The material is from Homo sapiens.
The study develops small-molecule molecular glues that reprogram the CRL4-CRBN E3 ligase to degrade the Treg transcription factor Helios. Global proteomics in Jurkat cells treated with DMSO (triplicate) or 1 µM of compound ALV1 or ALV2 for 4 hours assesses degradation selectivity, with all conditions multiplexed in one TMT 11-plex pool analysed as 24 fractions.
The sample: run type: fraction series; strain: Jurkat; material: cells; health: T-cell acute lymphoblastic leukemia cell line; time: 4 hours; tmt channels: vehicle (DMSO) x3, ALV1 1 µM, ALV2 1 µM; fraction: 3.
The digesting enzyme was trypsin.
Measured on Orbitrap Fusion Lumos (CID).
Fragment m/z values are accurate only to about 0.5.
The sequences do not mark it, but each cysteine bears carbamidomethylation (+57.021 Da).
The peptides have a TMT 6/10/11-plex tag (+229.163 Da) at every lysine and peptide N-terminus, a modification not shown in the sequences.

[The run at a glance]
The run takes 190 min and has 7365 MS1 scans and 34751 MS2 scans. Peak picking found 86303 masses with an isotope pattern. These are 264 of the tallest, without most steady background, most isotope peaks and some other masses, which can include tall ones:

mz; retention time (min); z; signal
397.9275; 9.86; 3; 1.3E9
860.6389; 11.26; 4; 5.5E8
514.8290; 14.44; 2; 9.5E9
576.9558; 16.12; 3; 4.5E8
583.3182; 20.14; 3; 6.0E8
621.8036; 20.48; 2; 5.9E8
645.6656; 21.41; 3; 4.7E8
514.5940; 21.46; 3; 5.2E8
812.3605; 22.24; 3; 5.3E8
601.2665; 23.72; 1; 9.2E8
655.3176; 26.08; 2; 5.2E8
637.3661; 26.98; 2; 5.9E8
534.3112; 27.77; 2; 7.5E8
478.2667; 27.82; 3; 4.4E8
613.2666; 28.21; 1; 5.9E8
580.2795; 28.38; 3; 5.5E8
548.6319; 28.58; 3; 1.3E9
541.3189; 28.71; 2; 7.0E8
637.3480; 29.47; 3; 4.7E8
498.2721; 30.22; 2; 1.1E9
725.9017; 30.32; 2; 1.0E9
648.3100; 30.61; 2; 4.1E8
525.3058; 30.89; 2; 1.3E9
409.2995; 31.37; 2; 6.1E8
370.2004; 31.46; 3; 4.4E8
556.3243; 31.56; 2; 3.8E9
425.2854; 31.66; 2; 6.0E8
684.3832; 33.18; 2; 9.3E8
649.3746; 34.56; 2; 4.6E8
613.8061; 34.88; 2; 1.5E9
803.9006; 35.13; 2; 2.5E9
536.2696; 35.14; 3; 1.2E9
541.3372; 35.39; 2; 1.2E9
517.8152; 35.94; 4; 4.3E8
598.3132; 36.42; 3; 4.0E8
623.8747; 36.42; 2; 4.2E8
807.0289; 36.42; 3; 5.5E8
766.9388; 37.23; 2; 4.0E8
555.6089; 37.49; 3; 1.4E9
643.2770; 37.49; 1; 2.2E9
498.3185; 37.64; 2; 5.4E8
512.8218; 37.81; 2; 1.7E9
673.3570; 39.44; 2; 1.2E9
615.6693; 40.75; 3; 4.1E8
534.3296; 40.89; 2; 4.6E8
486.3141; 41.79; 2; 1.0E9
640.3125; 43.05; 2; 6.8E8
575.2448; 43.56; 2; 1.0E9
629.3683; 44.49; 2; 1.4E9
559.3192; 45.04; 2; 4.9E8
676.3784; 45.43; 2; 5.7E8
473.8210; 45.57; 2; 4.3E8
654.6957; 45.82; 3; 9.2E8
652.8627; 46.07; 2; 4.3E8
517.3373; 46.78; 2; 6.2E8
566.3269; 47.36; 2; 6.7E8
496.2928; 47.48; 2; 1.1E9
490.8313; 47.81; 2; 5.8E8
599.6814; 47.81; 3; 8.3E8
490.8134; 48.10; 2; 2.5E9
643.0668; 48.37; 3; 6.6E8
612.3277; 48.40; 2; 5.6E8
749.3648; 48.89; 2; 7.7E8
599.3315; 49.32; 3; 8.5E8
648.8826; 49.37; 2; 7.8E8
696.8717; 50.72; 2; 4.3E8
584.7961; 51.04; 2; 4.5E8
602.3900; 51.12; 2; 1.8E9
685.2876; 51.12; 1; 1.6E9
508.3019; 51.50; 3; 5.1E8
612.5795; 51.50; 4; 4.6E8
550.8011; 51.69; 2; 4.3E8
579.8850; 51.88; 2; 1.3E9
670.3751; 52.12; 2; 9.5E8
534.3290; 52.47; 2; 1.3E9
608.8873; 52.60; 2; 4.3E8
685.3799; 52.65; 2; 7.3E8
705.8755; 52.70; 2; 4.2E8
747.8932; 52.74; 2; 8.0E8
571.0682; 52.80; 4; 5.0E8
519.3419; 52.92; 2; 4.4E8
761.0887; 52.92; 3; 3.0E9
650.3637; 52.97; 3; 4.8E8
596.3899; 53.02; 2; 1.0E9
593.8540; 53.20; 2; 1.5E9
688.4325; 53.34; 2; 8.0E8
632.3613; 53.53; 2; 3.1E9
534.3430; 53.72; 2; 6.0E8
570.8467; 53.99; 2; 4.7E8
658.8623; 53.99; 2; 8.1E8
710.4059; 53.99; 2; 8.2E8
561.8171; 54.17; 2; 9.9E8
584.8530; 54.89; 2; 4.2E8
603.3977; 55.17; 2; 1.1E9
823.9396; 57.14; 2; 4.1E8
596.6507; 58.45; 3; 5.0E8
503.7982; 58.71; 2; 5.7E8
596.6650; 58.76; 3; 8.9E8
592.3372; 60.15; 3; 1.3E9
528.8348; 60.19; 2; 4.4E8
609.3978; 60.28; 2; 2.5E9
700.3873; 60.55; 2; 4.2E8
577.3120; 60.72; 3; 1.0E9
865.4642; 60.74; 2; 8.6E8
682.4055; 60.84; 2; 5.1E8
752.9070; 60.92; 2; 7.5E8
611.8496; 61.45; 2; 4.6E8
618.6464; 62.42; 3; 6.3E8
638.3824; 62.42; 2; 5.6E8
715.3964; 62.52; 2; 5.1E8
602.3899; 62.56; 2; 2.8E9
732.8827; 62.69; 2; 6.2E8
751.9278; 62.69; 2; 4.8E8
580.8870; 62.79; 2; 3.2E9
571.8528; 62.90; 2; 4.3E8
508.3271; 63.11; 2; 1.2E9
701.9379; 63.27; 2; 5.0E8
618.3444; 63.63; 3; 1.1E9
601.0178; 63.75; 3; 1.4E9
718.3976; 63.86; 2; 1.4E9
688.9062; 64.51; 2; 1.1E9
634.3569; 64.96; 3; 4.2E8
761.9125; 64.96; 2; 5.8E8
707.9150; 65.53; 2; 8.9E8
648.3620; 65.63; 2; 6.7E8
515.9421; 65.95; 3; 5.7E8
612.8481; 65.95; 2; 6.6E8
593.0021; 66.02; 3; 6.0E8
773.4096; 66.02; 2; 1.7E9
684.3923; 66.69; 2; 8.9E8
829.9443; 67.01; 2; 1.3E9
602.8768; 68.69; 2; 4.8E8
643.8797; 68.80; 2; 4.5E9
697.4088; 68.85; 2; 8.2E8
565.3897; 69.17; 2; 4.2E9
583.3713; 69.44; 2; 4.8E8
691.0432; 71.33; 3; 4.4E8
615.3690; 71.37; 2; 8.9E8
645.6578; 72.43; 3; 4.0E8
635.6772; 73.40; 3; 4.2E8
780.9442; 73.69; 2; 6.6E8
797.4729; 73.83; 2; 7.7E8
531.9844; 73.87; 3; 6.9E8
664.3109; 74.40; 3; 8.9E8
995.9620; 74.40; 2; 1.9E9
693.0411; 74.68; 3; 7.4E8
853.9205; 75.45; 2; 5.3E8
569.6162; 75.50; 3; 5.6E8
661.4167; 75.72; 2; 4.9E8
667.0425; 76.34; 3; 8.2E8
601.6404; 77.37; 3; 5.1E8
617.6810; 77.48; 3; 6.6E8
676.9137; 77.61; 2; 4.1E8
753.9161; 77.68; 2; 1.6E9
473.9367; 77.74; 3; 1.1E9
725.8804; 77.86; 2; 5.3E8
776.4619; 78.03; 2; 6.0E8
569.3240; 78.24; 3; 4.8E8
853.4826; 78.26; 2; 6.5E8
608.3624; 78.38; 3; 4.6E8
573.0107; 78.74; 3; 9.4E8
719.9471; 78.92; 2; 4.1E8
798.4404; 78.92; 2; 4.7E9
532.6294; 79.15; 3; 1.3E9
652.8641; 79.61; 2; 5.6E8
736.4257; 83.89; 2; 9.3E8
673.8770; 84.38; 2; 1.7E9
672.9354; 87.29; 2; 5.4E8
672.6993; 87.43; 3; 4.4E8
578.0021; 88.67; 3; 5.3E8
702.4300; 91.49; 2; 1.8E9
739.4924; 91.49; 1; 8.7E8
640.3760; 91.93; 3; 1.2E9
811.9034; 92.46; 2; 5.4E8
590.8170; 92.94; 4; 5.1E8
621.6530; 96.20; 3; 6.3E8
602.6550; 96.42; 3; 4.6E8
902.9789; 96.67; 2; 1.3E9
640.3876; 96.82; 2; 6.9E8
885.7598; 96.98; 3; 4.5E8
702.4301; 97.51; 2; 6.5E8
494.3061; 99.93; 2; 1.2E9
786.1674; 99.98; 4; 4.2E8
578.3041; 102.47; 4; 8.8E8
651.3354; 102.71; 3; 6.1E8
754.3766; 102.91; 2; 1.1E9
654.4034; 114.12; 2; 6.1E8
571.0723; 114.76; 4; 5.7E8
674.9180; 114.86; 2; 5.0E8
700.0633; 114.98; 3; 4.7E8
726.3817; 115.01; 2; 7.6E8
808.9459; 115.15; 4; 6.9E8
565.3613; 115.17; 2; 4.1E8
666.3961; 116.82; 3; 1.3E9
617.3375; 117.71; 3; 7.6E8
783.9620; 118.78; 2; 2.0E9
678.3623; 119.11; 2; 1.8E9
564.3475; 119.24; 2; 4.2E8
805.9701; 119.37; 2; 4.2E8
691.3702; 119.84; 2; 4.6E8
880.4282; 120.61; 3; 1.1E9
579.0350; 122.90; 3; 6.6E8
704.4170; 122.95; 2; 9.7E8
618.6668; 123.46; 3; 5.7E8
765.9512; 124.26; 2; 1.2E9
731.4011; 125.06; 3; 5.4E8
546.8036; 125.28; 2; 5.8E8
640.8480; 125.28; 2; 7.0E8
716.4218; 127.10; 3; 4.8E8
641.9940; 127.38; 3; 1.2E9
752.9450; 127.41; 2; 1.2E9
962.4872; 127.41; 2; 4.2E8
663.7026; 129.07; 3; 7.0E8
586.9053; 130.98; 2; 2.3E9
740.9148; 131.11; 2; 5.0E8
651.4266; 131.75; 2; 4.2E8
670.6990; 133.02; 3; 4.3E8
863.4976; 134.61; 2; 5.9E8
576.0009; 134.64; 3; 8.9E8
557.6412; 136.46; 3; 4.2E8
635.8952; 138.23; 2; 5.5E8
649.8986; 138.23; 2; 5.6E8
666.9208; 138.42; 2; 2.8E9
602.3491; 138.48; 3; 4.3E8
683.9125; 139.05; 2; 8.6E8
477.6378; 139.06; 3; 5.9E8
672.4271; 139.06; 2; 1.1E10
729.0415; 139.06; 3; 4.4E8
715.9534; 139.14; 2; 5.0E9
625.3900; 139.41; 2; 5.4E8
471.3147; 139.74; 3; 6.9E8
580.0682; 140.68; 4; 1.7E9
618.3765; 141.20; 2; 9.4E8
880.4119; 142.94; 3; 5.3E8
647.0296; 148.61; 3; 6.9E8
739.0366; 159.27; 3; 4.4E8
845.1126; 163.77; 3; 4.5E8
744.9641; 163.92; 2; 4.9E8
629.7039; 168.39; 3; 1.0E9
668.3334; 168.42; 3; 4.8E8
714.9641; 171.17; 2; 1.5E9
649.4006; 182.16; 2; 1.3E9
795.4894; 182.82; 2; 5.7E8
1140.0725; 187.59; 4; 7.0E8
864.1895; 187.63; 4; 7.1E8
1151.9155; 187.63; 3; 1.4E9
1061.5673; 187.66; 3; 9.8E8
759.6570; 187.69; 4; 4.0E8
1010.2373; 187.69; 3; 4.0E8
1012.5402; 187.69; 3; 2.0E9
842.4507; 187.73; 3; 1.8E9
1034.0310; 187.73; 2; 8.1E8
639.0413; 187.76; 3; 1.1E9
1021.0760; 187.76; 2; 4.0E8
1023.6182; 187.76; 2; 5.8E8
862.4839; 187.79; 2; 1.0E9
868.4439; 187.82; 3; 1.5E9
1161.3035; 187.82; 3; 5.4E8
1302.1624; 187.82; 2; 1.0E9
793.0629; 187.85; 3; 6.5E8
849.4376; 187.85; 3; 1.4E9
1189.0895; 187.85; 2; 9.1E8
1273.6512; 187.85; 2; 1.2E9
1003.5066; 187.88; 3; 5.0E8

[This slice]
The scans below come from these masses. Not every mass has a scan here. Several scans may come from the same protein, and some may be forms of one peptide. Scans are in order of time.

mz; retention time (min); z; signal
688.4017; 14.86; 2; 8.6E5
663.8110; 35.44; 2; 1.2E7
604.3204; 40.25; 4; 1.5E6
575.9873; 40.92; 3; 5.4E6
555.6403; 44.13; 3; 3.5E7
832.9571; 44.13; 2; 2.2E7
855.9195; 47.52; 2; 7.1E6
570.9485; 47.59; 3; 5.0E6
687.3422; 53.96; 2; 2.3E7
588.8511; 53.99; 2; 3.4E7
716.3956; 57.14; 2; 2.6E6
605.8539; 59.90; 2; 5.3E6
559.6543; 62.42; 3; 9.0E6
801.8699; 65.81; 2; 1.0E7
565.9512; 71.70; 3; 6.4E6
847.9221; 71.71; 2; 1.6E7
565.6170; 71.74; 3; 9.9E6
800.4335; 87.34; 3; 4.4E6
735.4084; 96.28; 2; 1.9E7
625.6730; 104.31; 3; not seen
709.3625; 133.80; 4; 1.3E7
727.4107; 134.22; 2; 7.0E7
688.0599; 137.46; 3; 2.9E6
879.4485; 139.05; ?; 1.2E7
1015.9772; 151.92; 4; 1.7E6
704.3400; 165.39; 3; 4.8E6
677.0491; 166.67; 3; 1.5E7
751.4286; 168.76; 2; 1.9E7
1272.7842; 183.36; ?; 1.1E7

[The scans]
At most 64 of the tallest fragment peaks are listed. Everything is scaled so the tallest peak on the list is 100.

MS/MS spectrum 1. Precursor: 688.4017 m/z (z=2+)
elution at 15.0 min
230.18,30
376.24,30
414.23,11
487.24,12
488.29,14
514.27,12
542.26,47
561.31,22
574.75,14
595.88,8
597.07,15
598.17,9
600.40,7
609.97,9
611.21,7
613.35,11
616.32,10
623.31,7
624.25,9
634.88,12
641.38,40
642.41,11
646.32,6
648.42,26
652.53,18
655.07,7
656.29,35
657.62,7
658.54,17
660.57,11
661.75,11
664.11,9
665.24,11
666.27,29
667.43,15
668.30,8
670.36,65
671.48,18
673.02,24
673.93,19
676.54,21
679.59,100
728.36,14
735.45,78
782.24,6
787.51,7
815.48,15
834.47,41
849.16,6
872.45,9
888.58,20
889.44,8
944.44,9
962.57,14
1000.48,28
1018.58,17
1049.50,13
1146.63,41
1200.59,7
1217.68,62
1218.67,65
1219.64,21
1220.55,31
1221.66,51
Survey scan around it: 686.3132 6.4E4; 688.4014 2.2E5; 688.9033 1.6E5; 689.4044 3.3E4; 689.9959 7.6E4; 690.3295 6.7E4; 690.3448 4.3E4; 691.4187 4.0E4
Possible sequences: {"PSQVSSGQK": 0.99}
Peak labels: 376.24 (y1); 561.31 (y3); 648.42 (y4); 735.45 (y5); 834.47 (y6); 962.57 (y7); 1049.50 (y8); 414.23 (b2); 542.26 (b3); 641.38 (b4); 728.36 (b5); 815.48 (b6); 872.45 (b7); 1000.48 (b8); 487.24 (y2-NH3); 623.31 (b4-H2O); 624.25 (b4-NH3); 514.27 (a3); 613.35 (a4); 787.51 (a6); 679.59 (parent-H2O++); 642.41 (b4 isotope)

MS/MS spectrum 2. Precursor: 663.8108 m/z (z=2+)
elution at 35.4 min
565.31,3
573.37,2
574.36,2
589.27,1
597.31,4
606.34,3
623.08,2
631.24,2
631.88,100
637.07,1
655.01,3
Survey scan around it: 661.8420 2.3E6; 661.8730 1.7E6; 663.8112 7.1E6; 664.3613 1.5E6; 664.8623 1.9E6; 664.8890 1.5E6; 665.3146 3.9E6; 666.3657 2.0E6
Possible sequences: {"SNM[Oxidation]CWLRD": 0.90}
Peak labels: 655.01 (parent-H2O++)

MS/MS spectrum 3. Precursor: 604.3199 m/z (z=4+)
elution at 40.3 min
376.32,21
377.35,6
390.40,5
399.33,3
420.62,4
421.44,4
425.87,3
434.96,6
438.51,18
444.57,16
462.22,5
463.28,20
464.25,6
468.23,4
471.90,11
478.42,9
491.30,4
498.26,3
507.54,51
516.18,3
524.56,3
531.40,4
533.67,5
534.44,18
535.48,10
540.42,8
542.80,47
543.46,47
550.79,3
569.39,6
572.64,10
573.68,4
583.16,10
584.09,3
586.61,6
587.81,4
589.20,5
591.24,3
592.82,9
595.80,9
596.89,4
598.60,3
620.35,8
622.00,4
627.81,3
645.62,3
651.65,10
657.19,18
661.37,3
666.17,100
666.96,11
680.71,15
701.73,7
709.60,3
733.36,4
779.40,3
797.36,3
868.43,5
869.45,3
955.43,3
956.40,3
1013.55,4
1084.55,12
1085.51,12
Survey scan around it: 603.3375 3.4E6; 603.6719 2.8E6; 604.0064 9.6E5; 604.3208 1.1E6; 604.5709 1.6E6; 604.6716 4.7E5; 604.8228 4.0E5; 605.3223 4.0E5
Possible sequences: {"EPLSNDGAAPGATPASGSAASK": 0.90}
Peak labels: 376.32 (y1); 463.28 (y2); 534.44 (y3); 666.17 (y13++); 569.39 (b3); 471.90 (b7++); 1013.55 (b8); 507.54 (b8++); 1084.55 (b9); 542.80 (b9++); 868.43 (b6-NH3); 377.35 (y1 isotope); 464.25 (y2 isotope); 869.45 (b6-NH3 isotope)

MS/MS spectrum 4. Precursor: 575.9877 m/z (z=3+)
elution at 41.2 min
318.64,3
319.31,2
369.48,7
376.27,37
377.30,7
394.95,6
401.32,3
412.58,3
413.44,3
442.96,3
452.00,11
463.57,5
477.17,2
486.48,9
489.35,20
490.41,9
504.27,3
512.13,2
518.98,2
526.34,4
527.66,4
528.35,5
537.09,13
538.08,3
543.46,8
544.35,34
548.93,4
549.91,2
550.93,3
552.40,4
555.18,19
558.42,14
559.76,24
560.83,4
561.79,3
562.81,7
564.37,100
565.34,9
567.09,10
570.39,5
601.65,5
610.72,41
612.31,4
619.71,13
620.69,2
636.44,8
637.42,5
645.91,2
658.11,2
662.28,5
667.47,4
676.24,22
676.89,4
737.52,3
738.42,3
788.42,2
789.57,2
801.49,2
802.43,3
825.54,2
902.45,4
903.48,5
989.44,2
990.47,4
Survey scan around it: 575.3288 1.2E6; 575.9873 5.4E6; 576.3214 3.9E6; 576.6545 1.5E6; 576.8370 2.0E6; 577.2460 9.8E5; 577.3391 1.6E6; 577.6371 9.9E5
Possible sequences: {"LTDNQTSTM[Oxidation]IK": 0.99}
Peak labels: 376.27 (y1); 489.35 (y2); 636.44 (y3); 737.52 (y4); 801.49 (b5); 902.45 (b6); 452.00 (b6++); 989.44 (b7); 619.71 (b9++); 676.24 (b10++); 486.48 (b7-H2O++); 537.09 (b8-H2O++); 610.72 (b9-H2O++); 377.30 (y1 isotope); 490.41 (y2 isotope)

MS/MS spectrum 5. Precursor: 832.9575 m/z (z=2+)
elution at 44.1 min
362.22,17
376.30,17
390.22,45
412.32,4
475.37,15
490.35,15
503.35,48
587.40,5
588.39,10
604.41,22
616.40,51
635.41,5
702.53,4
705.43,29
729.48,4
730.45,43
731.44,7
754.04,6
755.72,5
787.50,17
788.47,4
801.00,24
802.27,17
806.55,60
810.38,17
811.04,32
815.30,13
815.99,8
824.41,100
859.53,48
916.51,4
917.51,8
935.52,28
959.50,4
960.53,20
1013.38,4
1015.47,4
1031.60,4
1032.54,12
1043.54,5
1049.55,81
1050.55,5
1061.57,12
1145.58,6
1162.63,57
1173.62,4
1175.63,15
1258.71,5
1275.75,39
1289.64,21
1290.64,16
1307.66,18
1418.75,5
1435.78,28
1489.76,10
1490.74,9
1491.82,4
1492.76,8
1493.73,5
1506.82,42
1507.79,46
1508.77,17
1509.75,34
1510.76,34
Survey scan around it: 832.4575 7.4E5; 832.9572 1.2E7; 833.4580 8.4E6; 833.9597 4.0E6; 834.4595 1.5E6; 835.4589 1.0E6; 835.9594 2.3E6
Possible sequences: {"CLLNETTNNK": 0.99}
Peak labels: 376.30 (y1); 490.35 (y2); 604.41 (y3); 705.43 (y4); 806.55 (y5); 935.52 (y6); 1049.55 (y7); 1162.63 (y8); 1275.75 (y9); 390.22 (b1); 503.35 (b2); 616.40 (b3); 730.45 (b4); 859.53 (b5); 960.53 (b6); 1061.57 (b7); 1175.63 (b8); 1289.64 (b9); 587.40 (y3-NH3); 917.51 (y6-H2O); 1031.60 (y7-H2O); 1032.54 (y7-NH3); 1145.58 (y8-NH3); 1258.71 (y9-NH3); 1043.54 (b7-H2O); 362.22 (a1); 475.37 (a2); 588.39 (a3); 702.53 (a4); 824.41 (parent-H2O++); 731.44 (b4 isotope); 1050.55 (y7 isotope); 1290.64 (b9 isotope)

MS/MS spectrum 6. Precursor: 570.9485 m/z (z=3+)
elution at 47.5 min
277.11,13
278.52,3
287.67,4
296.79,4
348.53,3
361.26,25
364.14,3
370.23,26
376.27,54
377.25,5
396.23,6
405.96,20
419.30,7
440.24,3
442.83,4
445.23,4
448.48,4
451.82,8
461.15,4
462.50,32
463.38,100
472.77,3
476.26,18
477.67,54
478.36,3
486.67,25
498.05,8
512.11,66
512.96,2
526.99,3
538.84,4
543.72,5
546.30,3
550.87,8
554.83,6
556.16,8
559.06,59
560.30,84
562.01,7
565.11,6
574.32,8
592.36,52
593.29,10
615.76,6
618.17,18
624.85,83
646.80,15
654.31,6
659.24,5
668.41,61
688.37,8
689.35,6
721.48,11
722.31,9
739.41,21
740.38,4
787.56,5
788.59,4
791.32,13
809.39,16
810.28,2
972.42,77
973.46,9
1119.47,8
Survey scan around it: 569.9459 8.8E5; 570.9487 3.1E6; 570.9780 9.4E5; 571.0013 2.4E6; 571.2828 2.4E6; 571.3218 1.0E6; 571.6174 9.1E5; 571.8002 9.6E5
Possible sequences: {"M[Oxidation]SEESYFESK": 0.99}
Peak labels: 376.27 (y1); 463.38 (y2); 592.36 (y3); 296.79 (y3++); 739.41 (y4); 370.23 (y4++); 451.82 (y5++); 809.39 (b5); 972.42 (b6); 486.67 (b6++); 1119.47 (b7); 445.23 (y2-H2O); 574.32 (y3-H2O); 721.48 (y4-H2O); 791.32 (b5-H2O); 396.23 (b5-H2O++); 477.67 (b6-H2O++); 740.38 (y4 isotope); 810.28 (b5 isotope); 973.46 (b6 isotope)

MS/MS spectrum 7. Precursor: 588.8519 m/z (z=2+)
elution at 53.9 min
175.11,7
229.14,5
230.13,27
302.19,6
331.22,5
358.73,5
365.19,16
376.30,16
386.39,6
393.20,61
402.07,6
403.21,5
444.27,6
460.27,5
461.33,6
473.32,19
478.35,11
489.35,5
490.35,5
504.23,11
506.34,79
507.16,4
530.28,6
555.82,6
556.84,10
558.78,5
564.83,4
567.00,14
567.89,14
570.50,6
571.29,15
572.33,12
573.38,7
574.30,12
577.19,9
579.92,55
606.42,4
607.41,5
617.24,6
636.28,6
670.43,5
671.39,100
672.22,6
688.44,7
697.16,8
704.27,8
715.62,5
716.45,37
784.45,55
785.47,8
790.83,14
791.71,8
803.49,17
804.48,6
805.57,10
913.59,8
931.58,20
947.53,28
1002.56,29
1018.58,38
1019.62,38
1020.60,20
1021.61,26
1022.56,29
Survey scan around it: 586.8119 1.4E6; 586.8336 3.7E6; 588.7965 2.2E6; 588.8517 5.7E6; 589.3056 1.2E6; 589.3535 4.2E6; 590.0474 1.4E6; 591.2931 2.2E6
Possible sequences: {"YLPLSQAR": 0.99}
Peak labels: 175.11 (y1); 461.33 (y4); 574.30 (y5); 671.39 (y6); 784.45 (y7); 393.20 (b1); 506.34 (b2); 716.45 (b4); 803.49 (b5); 931.58 (b6); 1002.56 (b7); 229.14 (y2-NH3); 444.27 (y4-NH3); 913.59 (b6-H2O); 365.19 (a1); 478.35 (a2); 688.44 (a4); 579.92 (parent-H2O++); 507.16 (b2 isotope); 672.22 (y6 isotope); 804.48 (b5 isotope)

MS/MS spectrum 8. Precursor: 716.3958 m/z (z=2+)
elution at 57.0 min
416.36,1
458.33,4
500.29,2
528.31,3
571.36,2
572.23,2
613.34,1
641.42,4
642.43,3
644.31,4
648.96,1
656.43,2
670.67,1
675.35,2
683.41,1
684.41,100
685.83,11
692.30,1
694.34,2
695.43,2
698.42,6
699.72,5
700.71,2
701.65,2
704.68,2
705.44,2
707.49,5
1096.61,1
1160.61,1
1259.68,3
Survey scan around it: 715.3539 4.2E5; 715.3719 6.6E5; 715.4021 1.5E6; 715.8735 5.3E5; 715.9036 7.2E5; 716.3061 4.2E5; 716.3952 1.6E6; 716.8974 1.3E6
Possible sequences: {"GEM[Oxidation]NVTLGIPR": 0.90}
Peak labels: 707.49 (parent-H2O++)

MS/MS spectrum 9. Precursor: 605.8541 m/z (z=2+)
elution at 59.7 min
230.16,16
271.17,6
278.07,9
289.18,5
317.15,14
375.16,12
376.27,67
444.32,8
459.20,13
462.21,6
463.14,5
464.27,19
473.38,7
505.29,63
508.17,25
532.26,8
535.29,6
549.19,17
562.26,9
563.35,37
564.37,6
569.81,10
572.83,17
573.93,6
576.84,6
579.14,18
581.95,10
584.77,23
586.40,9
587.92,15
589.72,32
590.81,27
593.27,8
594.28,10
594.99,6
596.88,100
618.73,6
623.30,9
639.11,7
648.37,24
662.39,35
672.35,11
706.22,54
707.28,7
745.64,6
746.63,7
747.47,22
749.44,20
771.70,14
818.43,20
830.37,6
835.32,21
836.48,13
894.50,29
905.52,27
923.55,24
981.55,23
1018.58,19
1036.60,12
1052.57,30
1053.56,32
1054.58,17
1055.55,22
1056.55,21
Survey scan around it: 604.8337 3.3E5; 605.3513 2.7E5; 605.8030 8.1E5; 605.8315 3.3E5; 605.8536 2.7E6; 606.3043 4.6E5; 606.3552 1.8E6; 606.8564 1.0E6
Possible sequences: {"SFVVSSSLR": 0.99}
Peak labels: 375.16 (y3); 462.21 (y4); 549.19 (y5); 648.37 (y6); 747.47 (y7); 894.50 (y8); 317.15 (b1); 464.27 (b2); 563.35 (b3); 662.39 (b4); 749.44 (b5); 923.55 (b7); 1036.60 (b8); 271.17 (y2-NH3); 532.26 (y5-NH3); 818.43 (b6-H2O); 905.52 (b7-H2O); 1018.58 (b8-H2O); 289.18 (a1); 535.29 (a3); 596.88 (parent-H2O++); 564.37 (b3 isotope)

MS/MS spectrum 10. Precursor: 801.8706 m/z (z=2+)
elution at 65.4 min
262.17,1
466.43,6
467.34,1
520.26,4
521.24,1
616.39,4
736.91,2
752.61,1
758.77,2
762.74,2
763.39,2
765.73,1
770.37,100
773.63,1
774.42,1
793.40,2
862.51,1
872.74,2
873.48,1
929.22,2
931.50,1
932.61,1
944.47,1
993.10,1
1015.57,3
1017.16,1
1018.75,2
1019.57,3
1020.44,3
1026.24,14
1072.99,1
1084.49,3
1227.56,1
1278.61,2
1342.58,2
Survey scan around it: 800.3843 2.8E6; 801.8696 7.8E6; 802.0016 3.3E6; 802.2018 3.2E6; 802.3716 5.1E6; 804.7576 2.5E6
Possible sequences: {"M[Oxidation]WYELDEESR": 0.60, "anything else": 0.40}
Peak labels: 262.17 (y2); 520.26 (y4); 521.24 (y4 isotope)

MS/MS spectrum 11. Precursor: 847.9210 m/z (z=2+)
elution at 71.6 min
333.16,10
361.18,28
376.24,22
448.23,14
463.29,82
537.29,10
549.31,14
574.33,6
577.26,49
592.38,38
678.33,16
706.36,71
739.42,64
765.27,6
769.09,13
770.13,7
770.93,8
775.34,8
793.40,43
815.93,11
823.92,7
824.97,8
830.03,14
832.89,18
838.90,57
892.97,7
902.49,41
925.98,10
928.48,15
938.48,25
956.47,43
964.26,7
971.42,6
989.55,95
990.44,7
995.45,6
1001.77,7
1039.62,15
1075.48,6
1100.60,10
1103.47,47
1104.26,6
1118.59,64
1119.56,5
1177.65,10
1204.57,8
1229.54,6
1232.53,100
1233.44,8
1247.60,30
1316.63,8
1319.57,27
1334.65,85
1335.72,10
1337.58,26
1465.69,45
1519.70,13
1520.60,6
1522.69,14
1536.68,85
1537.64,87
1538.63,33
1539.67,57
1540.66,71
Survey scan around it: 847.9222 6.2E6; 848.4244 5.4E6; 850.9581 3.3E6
Compared with scan 6, the neutral mass is about 16.00 Da lighter. The peaks in common include scan 6's y1, y2, y3 and y4. Moved by the same mass: that scan's b5 to 793.40, b6 to 956.47, b7 to 1103.47.
Possible sequences: {"MSEESYFESK": 0.99}
Peak labels: 376.24 (y1); 463.29 (y2); 592.38 (y3); 739.42 (y4); 902.49 (y5); 989.55 (y6); 1118.59 (y7); 1247.60 (y8); 1334.65 (y9); 361.18 (b1); 448.23 (b2); 577.26 (b3); 706.36 (b4); 793.40 (b5); 956.47 (b6); 1103.47 (b7); 1232.53 (b8); 1319.57 (b9); 574.33 (y3-H2O); 971.42 (y6-H2O); 1100.60 (y7-H2O); 1229.54 (y8-H2O); 1316.63 (y9-H2O); 775.34 (b5-H2O); 938.48 (b6-H2O); 333.16 (a1); 549.31 (a3); 678.33 (a4); 765.27 (a5); 928.48 (a6); 1075.48 (a7); 1204.57 (a8); 838.90 (parent-H2O++); 990.44 (y6 isotope); 1119.56 (y7 isotope); 1233.44 (b8 isotope); 1335.72 (y9 isotope)

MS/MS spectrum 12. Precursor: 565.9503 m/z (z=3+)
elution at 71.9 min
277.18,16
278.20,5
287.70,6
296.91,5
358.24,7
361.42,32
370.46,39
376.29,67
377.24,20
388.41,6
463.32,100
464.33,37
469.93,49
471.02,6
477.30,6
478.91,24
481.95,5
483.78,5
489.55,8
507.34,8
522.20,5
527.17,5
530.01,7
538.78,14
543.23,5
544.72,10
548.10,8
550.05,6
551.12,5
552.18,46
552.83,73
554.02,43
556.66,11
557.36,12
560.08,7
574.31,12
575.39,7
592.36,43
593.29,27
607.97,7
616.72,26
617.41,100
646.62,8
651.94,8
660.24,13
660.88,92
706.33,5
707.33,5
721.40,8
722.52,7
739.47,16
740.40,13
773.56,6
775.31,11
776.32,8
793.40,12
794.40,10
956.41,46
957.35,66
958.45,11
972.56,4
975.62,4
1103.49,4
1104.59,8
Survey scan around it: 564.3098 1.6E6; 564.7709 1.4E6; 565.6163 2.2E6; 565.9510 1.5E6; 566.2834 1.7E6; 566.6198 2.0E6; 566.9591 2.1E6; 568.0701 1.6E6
Possible sequences: {"MSEESYFESK isolated at M+1": 0.99}
Peak labels: 376.29 (y1); 463.32 (y2); 592.36 (y3); 739.47 (y4); 370.46 (y4++); 706.33 (b4); 793.40 (b5); 956.41 (b6); 478.91 (b6++); 1103.49 (b7); 552.18 (b7++); 616.72 (b8++); 660.24 (b9++); 358.24 (y1-H2O); 574.31 (y3-H2O); 721.40 (y4-H2O); 775.31 (b5-H2O); 469.93 (b6-H2O++); 543.23 (b7-H2O++); 377.24 (y1 isotope); 464.33 (y2 isotope)

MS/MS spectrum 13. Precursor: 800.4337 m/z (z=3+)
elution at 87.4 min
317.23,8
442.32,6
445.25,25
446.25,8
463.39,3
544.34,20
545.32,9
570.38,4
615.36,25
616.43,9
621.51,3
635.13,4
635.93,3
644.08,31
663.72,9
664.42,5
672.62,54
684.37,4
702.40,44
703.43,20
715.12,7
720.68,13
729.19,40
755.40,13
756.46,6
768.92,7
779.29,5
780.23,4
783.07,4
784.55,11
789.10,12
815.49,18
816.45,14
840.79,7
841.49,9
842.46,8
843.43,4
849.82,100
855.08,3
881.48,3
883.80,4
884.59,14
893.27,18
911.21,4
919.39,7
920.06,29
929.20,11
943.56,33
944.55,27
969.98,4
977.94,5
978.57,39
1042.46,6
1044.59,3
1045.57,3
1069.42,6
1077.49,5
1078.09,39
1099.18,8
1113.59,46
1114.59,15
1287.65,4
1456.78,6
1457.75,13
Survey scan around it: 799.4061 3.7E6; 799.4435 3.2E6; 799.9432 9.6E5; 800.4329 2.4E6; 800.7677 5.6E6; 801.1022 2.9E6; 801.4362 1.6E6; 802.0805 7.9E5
Possible sequences: {"IVQNASSDNQGIQLSAVQAAR": 0.99}
Peak labels: 317.23 (y3); 445.25 (y4); 544.34 (y5); 615.36 (y6); 702.40 (y7); 815.49 (y8); 943.56 (y9); 1113.59 (y11); 621.51 (y12++); 442.32 (b2); 570.38 (b3); 755.40 (b5); 1044.59 (b8); 644.08 (b10++); 672.62 (b11++); 1456.78 (b12); 729.19 (b12++); 849.82 (b14++); 893.27 (b15++); 977.94 (b17++); 1077.49 (b19++); 446.25 (y4 isotope); 545.32 (y5 isotope); 616.43 (y6 isotope); 703.43 (y7 isotope); 756.46 (b5 isotope); 1114.59 (y11 isotope)

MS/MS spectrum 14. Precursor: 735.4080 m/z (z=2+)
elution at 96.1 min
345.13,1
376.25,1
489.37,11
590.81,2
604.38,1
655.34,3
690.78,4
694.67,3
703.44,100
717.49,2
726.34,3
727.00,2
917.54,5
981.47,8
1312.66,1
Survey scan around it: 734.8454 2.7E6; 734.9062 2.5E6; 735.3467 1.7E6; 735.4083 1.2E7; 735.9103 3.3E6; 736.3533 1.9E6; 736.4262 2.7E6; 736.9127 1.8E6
Possible sequences: {"DFNM[Oxidation]IDLK": 0.90}
Peak labels: 376.25 (y1); 489.37 (y2); 604.38 (y3); 717.49 (y4); 345.13 (b1); 981.47 (b6); 726.34 (parent-H2O++)

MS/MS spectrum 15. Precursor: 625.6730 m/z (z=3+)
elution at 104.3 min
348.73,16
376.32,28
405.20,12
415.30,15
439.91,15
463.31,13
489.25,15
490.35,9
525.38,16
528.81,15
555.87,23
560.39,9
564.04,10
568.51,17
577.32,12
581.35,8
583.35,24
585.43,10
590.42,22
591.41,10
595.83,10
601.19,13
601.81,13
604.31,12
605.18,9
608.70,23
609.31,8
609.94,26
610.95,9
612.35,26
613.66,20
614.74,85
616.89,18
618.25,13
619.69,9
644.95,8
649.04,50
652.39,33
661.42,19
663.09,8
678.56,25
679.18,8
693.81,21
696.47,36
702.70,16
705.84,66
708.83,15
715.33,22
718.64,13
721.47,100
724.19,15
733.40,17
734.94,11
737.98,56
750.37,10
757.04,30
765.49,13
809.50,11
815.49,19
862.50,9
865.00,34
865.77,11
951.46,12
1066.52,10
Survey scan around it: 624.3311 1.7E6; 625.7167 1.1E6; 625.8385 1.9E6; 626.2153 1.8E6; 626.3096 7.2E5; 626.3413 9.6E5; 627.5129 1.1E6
Possible sequences: unassigned

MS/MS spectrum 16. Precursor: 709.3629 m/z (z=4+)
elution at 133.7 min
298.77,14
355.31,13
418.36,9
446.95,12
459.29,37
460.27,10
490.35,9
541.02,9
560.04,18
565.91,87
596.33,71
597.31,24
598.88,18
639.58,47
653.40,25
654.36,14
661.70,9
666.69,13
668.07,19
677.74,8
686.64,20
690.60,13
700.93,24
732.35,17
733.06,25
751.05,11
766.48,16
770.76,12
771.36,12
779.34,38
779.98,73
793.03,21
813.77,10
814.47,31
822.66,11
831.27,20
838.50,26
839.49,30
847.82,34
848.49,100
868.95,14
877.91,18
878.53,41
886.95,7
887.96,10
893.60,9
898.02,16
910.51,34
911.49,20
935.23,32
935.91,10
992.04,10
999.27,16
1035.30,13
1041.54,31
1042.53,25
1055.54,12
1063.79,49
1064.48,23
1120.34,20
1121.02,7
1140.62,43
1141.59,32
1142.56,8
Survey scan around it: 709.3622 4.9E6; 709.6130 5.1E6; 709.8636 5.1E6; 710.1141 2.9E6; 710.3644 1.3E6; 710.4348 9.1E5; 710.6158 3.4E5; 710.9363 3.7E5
Possible sequences: {"LFYLSGMVHGEYQNQEIHNLGR": 0.99}
Peak labels: 459.29 (y4); 596.33 (y5); 298.77 (y5++); 355.31 (y6++); 838.50 (y7); 541.02 (y9++); 686.64 (y11++); 751.05 (y12++); 779.34 (y13++); 847.82 (y14++); 565.91 (y14+++); 1035.30 (y18++); 490.35 (b2); 653.40 (b3); 766.48 (b4); 910.51 (b6); 1041.54 (b7); 1140.62 (b8); 639.58 (b9++); 668.07 (b10++); 732.35 (b11++); 877.91 (b13++); 935.23 (b14++); 999.27 (b15++); 1063.79 (b16++); 1120.34 (b17++); 460.27 (y4 isotope); 597.31 (y5 isotope); 911.49 (b6 isotope); 1042.53 (b7 isotope); 1141.59 (b8 isotope)

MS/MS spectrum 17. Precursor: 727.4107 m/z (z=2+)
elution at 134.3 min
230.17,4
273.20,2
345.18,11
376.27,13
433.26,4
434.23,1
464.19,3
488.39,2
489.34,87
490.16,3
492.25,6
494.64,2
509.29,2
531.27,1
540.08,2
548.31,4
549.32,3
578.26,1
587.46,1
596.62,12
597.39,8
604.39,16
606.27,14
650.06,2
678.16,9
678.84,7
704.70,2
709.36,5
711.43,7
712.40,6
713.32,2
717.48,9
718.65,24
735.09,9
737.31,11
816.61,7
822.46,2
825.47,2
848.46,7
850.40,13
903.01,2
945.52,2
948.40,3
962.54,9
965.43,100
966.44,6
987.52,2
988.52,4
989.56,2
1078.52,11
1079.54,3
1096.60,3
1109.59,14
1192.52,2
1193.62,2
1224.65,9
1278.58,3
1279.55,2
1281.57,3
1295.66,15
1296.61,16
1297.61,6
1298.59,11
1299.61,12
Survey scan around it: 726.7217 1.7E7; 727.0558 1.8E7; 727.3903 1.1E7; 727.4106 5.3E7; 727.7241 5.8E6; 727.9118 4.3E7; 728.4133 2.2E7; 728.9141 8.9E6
Relative to scan 14, the neutral mass is about 15.99 Da lighter. Shared peaks include scan 14's b1, y1, y2, y3 and y4. Shifted by that mass: scan 14's b6 to 965.43.
Possible sequences: {"DFNMIDLK": 0.99}
Peak labels: 376.27 (y1); 489.34 (y2); 604.39 (y3); 717.48 (y4); 848.46 (y5); 962.54 (y6); 1109.59 (y7); 345.18 (b1); 492.25 (b2); 606.27 (b3); 737.31 (b4); 850.40 (b5); 965.43 (b6); 1078.52 (b7); 945.52 (y6-NH3); 948.40 (b6-NH3); 464.19 (a2); 578.26 (a3); 709.36 (a4); 718.65 (parent-H2O++); 490.16 (y2 isotope); 966.44 (b6 isotope); 1079.54 (b7 isotope)

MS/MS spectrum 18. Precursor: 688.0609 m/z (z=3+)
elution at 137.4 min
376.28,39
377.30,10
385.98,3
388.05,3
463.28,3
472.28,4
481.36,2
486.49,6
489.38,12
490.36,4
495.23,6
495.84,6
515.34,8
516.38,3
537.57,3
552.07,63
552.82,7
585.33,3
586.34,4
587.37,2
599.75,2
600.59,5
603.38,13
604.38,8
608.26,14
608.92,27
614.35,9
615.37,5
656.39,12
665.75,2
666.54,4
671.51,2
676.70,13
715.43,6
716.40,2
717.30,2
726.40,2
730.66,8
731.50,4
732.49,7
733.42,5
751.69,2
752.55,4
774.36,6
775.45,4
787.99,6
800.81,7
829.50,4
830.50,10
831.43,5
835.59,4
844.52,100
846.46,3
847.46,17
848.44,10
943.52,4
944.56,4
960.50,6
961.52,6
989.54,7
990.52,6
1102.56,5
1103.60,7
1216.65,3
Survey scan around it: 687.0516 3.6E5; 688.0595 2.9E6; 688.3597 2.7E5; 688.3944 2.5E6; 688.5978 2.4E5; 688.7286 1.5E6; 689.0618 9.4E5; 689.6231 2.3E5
Possible sequences: {"SVVVCSQLLDENLK": 0.99}
Peak labels: 376.28 (y1); 489.38 (y2); 603.38 (y3); 732.49 (y4); 847.46 (y5); 960.50 (y6); 515.34 (b3); 614.35 (b4); 989.54 (b7); 495.23 (b7++); 1102.56 (b8); 552.07 (b8++); 608.26 (b9++); 715.43 (y4-NH3); 829.50 (y5-H2O); 830.50 (y5-NH3); 943.52 (y6-NH3); 377.30 (y1 isotope); 490.36 (y2 isotope); 516.38 (b3 isotope); 716.40 (y4-NH3 isotope); 831.43 (y5-NH3 isotope); 848.44 (y5 isotope)

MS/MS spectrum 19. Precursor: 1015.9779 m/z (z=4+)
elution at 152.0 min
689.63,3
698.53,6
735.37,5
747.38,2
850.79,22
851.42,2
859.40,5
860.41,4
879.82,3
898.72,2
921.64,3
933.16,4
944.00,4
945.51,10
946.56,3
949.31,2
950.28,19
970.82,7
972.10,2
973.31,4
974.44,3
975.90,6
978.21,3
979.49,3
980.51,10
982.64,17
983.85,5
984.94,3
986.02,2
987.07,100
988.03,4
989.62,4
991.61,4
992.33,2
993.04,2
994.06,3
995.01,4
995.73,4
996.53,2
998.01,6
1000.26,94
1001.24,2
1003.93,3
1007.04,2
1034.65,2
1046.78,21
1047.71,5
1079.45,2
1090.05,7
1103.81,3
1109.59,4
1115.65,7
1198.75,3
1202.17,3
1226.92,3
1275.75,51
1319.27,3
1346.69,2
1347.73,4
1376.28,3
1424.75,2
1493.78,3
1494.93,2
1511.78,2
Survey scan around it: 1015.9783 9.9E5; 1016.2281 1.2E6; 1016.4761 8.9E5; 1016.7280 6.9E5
Possible sequences: {"FTLGSPLTS[Phospho]PGGSPGGCPGEETWHQQYGLGHSLSPR": 0.80, "anything else": 0.20}
Peak labels: 1090.05 (y19++); 1275.75 (y23++); 850.79 (y23+++); 1319.27 (y24++); 1347.73 (y25++); 1376.28 (y26++); 950.28 (y27+++); 945.51 (b7); 1046.78 (b8); 1511.78 (b13); 1115.65 (b9-H3PO4); 1034.65 (b20-H3PO4++); 946.56 (b7 isotope); 1047.71 (b8 isotope)

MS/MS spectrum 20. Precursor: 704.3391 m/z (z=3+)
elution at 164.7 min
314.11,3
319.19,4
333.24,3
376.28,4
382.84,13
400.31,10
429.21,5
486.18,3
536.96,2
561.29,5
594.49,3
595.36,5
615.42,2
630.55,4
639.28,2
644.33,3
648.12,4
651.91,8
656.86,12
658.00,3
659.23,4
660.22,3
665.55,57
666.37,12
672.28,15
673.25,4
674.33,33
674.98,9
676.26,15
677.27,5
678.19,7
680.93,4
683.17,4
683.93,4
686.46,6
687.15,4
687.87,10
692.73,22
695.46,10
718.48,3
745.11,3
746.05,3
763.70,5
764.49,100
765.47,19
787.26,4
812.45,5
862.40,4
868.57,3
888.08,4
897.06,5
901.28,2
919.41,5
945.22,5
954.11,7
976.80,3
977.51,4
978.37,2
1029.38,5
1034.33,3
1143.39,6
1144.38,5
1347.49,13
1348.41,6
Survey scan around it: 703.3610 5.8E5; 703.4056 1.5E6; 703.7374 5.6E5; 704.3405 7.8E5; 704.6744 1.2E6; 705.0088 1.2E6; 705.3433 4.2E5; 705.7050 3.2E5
Possible sequences: {"AVPPAVPTDDGWDNQNW": 0.99}
Peak labels: 319.19 (y2); 561.29 (y4); 676.26 (y5); 862.40 (y6); 919.41 (y7); 1034.33 (y8); 1347.49 (y11); 674.33 (y11++); 400.31 (b2); 594.49 (b4); 665.55 (b5); 764.49 (b6); 382.84 (b6++); 718.48 (b12++); 954.11 (b16++); 429.21 (y3-H2O); 659.23 (y5-NH3); 666.37 (b5 isotope); 677.27 (y5 isotope); 765.47 (b6 isotope); 1348.41 (y11 isotope)

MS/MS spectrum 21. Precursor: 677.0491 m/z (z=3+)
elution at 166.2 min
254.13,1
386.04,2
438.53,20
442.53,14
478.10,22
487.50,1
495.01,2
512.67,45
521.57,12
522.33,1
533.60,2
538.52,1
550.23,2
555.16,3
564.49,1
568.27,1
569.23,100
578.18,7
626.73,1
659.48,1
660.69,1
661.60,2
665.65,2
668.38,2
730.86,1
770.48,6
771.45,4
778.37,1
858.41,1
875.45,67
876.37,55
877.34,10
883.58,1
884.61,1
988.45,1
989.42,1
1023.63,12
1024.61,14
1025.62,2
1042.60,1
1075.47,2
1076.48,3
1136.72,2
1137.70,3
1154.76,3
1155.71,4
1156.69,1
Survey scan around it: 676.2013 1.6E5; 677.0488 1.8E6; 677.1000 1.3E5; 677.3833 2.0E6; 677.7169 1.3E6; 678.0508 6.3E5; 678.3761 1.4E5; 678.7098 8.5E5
Possible sequences: {"VLSLQIASIPVECSQR": 0.99}
Peak labels: 550.23 (y4); 875.45 (y7); 438.53 (y7++); 770.48 (b5); 478.10 (b7++); 521.57 (b8++); 1154.76 (b9); 578.18 (b9++); 1023.63 (b8-H2O); 1024.61 (b8-NH3); 512.67 (b8-H2O++); 1137.70 (b9-NH3); 569.23 (b9-H2O++); 442.53 (b6++ or b2); 1025.62 (b8-NH3 isotope)

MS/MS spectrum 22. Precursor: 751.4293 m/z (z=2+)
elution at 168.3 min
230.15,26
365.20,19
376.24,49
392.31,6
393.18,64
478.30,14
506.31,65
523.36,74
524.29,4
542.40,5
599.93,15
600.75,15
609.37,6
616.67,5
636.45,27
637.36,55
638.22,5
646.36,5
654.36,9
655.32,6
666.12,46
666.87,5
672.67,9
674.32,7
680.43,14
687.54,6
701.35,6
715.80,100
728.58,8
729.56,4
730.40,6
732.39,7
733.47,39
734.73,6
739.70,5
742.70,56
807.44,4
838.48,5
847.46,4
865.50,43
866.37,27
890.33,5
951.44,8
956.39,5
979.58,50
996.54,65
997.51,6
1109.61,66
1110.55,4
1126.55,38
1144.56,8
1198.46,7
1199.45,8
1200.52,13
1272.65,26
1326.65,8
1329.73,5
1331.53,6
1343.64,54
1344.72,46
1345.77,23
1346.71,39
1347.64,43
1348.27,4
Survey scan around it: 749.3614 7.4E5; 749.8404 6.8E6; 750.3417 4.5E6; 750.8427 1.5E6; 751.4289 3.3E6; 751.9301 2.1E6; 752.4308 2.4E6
Possible sequences: {"YLMDNLFK": 0.99}
Peak labels: 376.24 (y1); 523.36 (y2); 636.45 (y3); 865.50 (y5); 996.54 (y6); 1109.61 (y7); 393.18 (b1); 506.31 (b2); 637.36 (b3); 979.58 (b6); 1126.55 (b7); 732.39 (y4-H2O); 733.47 (y4-NH3); 847.46 (y5-H2O); 365.20 (a1); 478.30 (a2); 609.37 (a3); 838.48 (a5); 951.44 (a6); 742.70 (parent-H2O++); 524.29 (y2 isotope); 638.22 (b3 isotope); 997.51 (y6 isotope); 1110.55 (y7 isotope)

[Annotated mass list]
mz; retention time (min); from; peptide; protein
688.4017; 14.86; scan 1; PSQVSSGQK; BMS1
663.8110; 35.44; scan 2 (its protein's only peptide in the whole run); SNM[Oxidation]CWLRD; PMPCB (rests on one peptide)
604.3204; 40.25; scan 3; EPLSNDGAAPGATPASGSAASK; VPS11
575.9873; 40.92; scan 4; LTDNQTSTM[Oxidation]IK; AGO3 (or a close relative)
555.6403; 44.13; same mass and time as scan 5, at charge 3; CLLNETTNNK; POLR1A
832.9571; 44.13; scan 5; CLLNETTNNK; POLR1A
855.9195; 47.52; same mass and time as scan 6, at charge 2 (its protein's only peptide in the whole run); M[Oxidation]SEESYFESK; MAP3K20 (rests on one peptide)
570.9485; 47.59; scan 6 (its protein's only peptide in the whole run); M[Oxidation]SEESYFESK; MAP3K20 (rests on one peptide)
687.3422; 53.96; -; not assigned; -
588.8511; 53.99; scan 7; YLPLSQAR; MTR
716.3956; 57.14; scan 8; GEM[Oxidation]NVTLGIPR; POLR1A
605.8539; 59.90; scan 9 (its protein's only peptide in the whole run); SFVVSSSLR; ZNF668 (rests on one peptide)
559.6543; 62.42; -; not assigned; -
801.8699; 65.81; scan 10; M[Oxidation]WYELDEESR (uncertain); POLR1A, if the peptide is right
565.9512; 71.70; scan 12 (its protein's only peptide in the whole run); MSEESYFESK isolated at M+1; MAP3K20 (rests on one peptide)
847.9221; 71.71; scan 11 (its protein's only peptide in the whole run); MSEESYFESK; MAP3K20 (rests on one peptide)
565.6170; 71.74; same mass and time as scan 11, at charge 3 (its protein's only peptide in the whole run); MSEESYFESK; MAP3K20 (rests on one peptide)
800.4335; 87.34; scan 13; IVQNASSDNQGIQLSAVQAAR; KPNA4
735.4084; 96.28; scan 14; DFNM[Oxidation]IDLK; POLR1A
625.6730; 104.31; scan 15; not assigned; -
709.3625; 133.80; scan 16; LFYLSGMVHGEYQNQEIHNLGR; BMS1
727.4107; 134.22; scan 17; DFNMIDLK; POLR1A
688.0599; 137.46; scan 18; SVVVCSQLLDENLK; MTR
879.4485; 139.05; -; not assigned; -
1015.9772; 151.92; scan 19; FTLGSPLTS[Phospho]PGGSPGGCPGEETWHQQYGLGHSLSPR (uncertain); NFATC3, if the peptide is right
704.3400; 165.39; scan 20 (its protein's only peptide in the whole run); AVPPAVPTDDGWDNQNW; ARFGAP1 (rests on one peptide)
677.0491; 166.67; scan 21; VLSLQIASIPVECSQR; NFATC3
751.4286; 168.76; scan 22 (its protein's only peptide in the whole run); YLMDNLFK; BNIP2 (rests on one peptide)
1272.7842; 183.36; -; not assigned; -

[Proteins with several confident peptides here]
- Scans 1 and 16: 2 peptides of Ribosome biogenesis protein BMS1 homolog (BMS1, Q14692). These scans cover residues 216-237 and 620-628 of its 1282 residues.
- Scans 5, 8, 14 and 17: 3 peptides of DNA-directed RNA polymerase I subunit RPA1 (POLR1A, O95602). These scans cover residues 857-864, 1237-1247 and 1562-1571 of its 1720 residues. Scan 10 may belong here too.
- Scans 7 and 18: 2 peptides of Methionine synthase (MTR, Q99707). These scans cover residues 889-902 and 929-936 of its 1265 residues.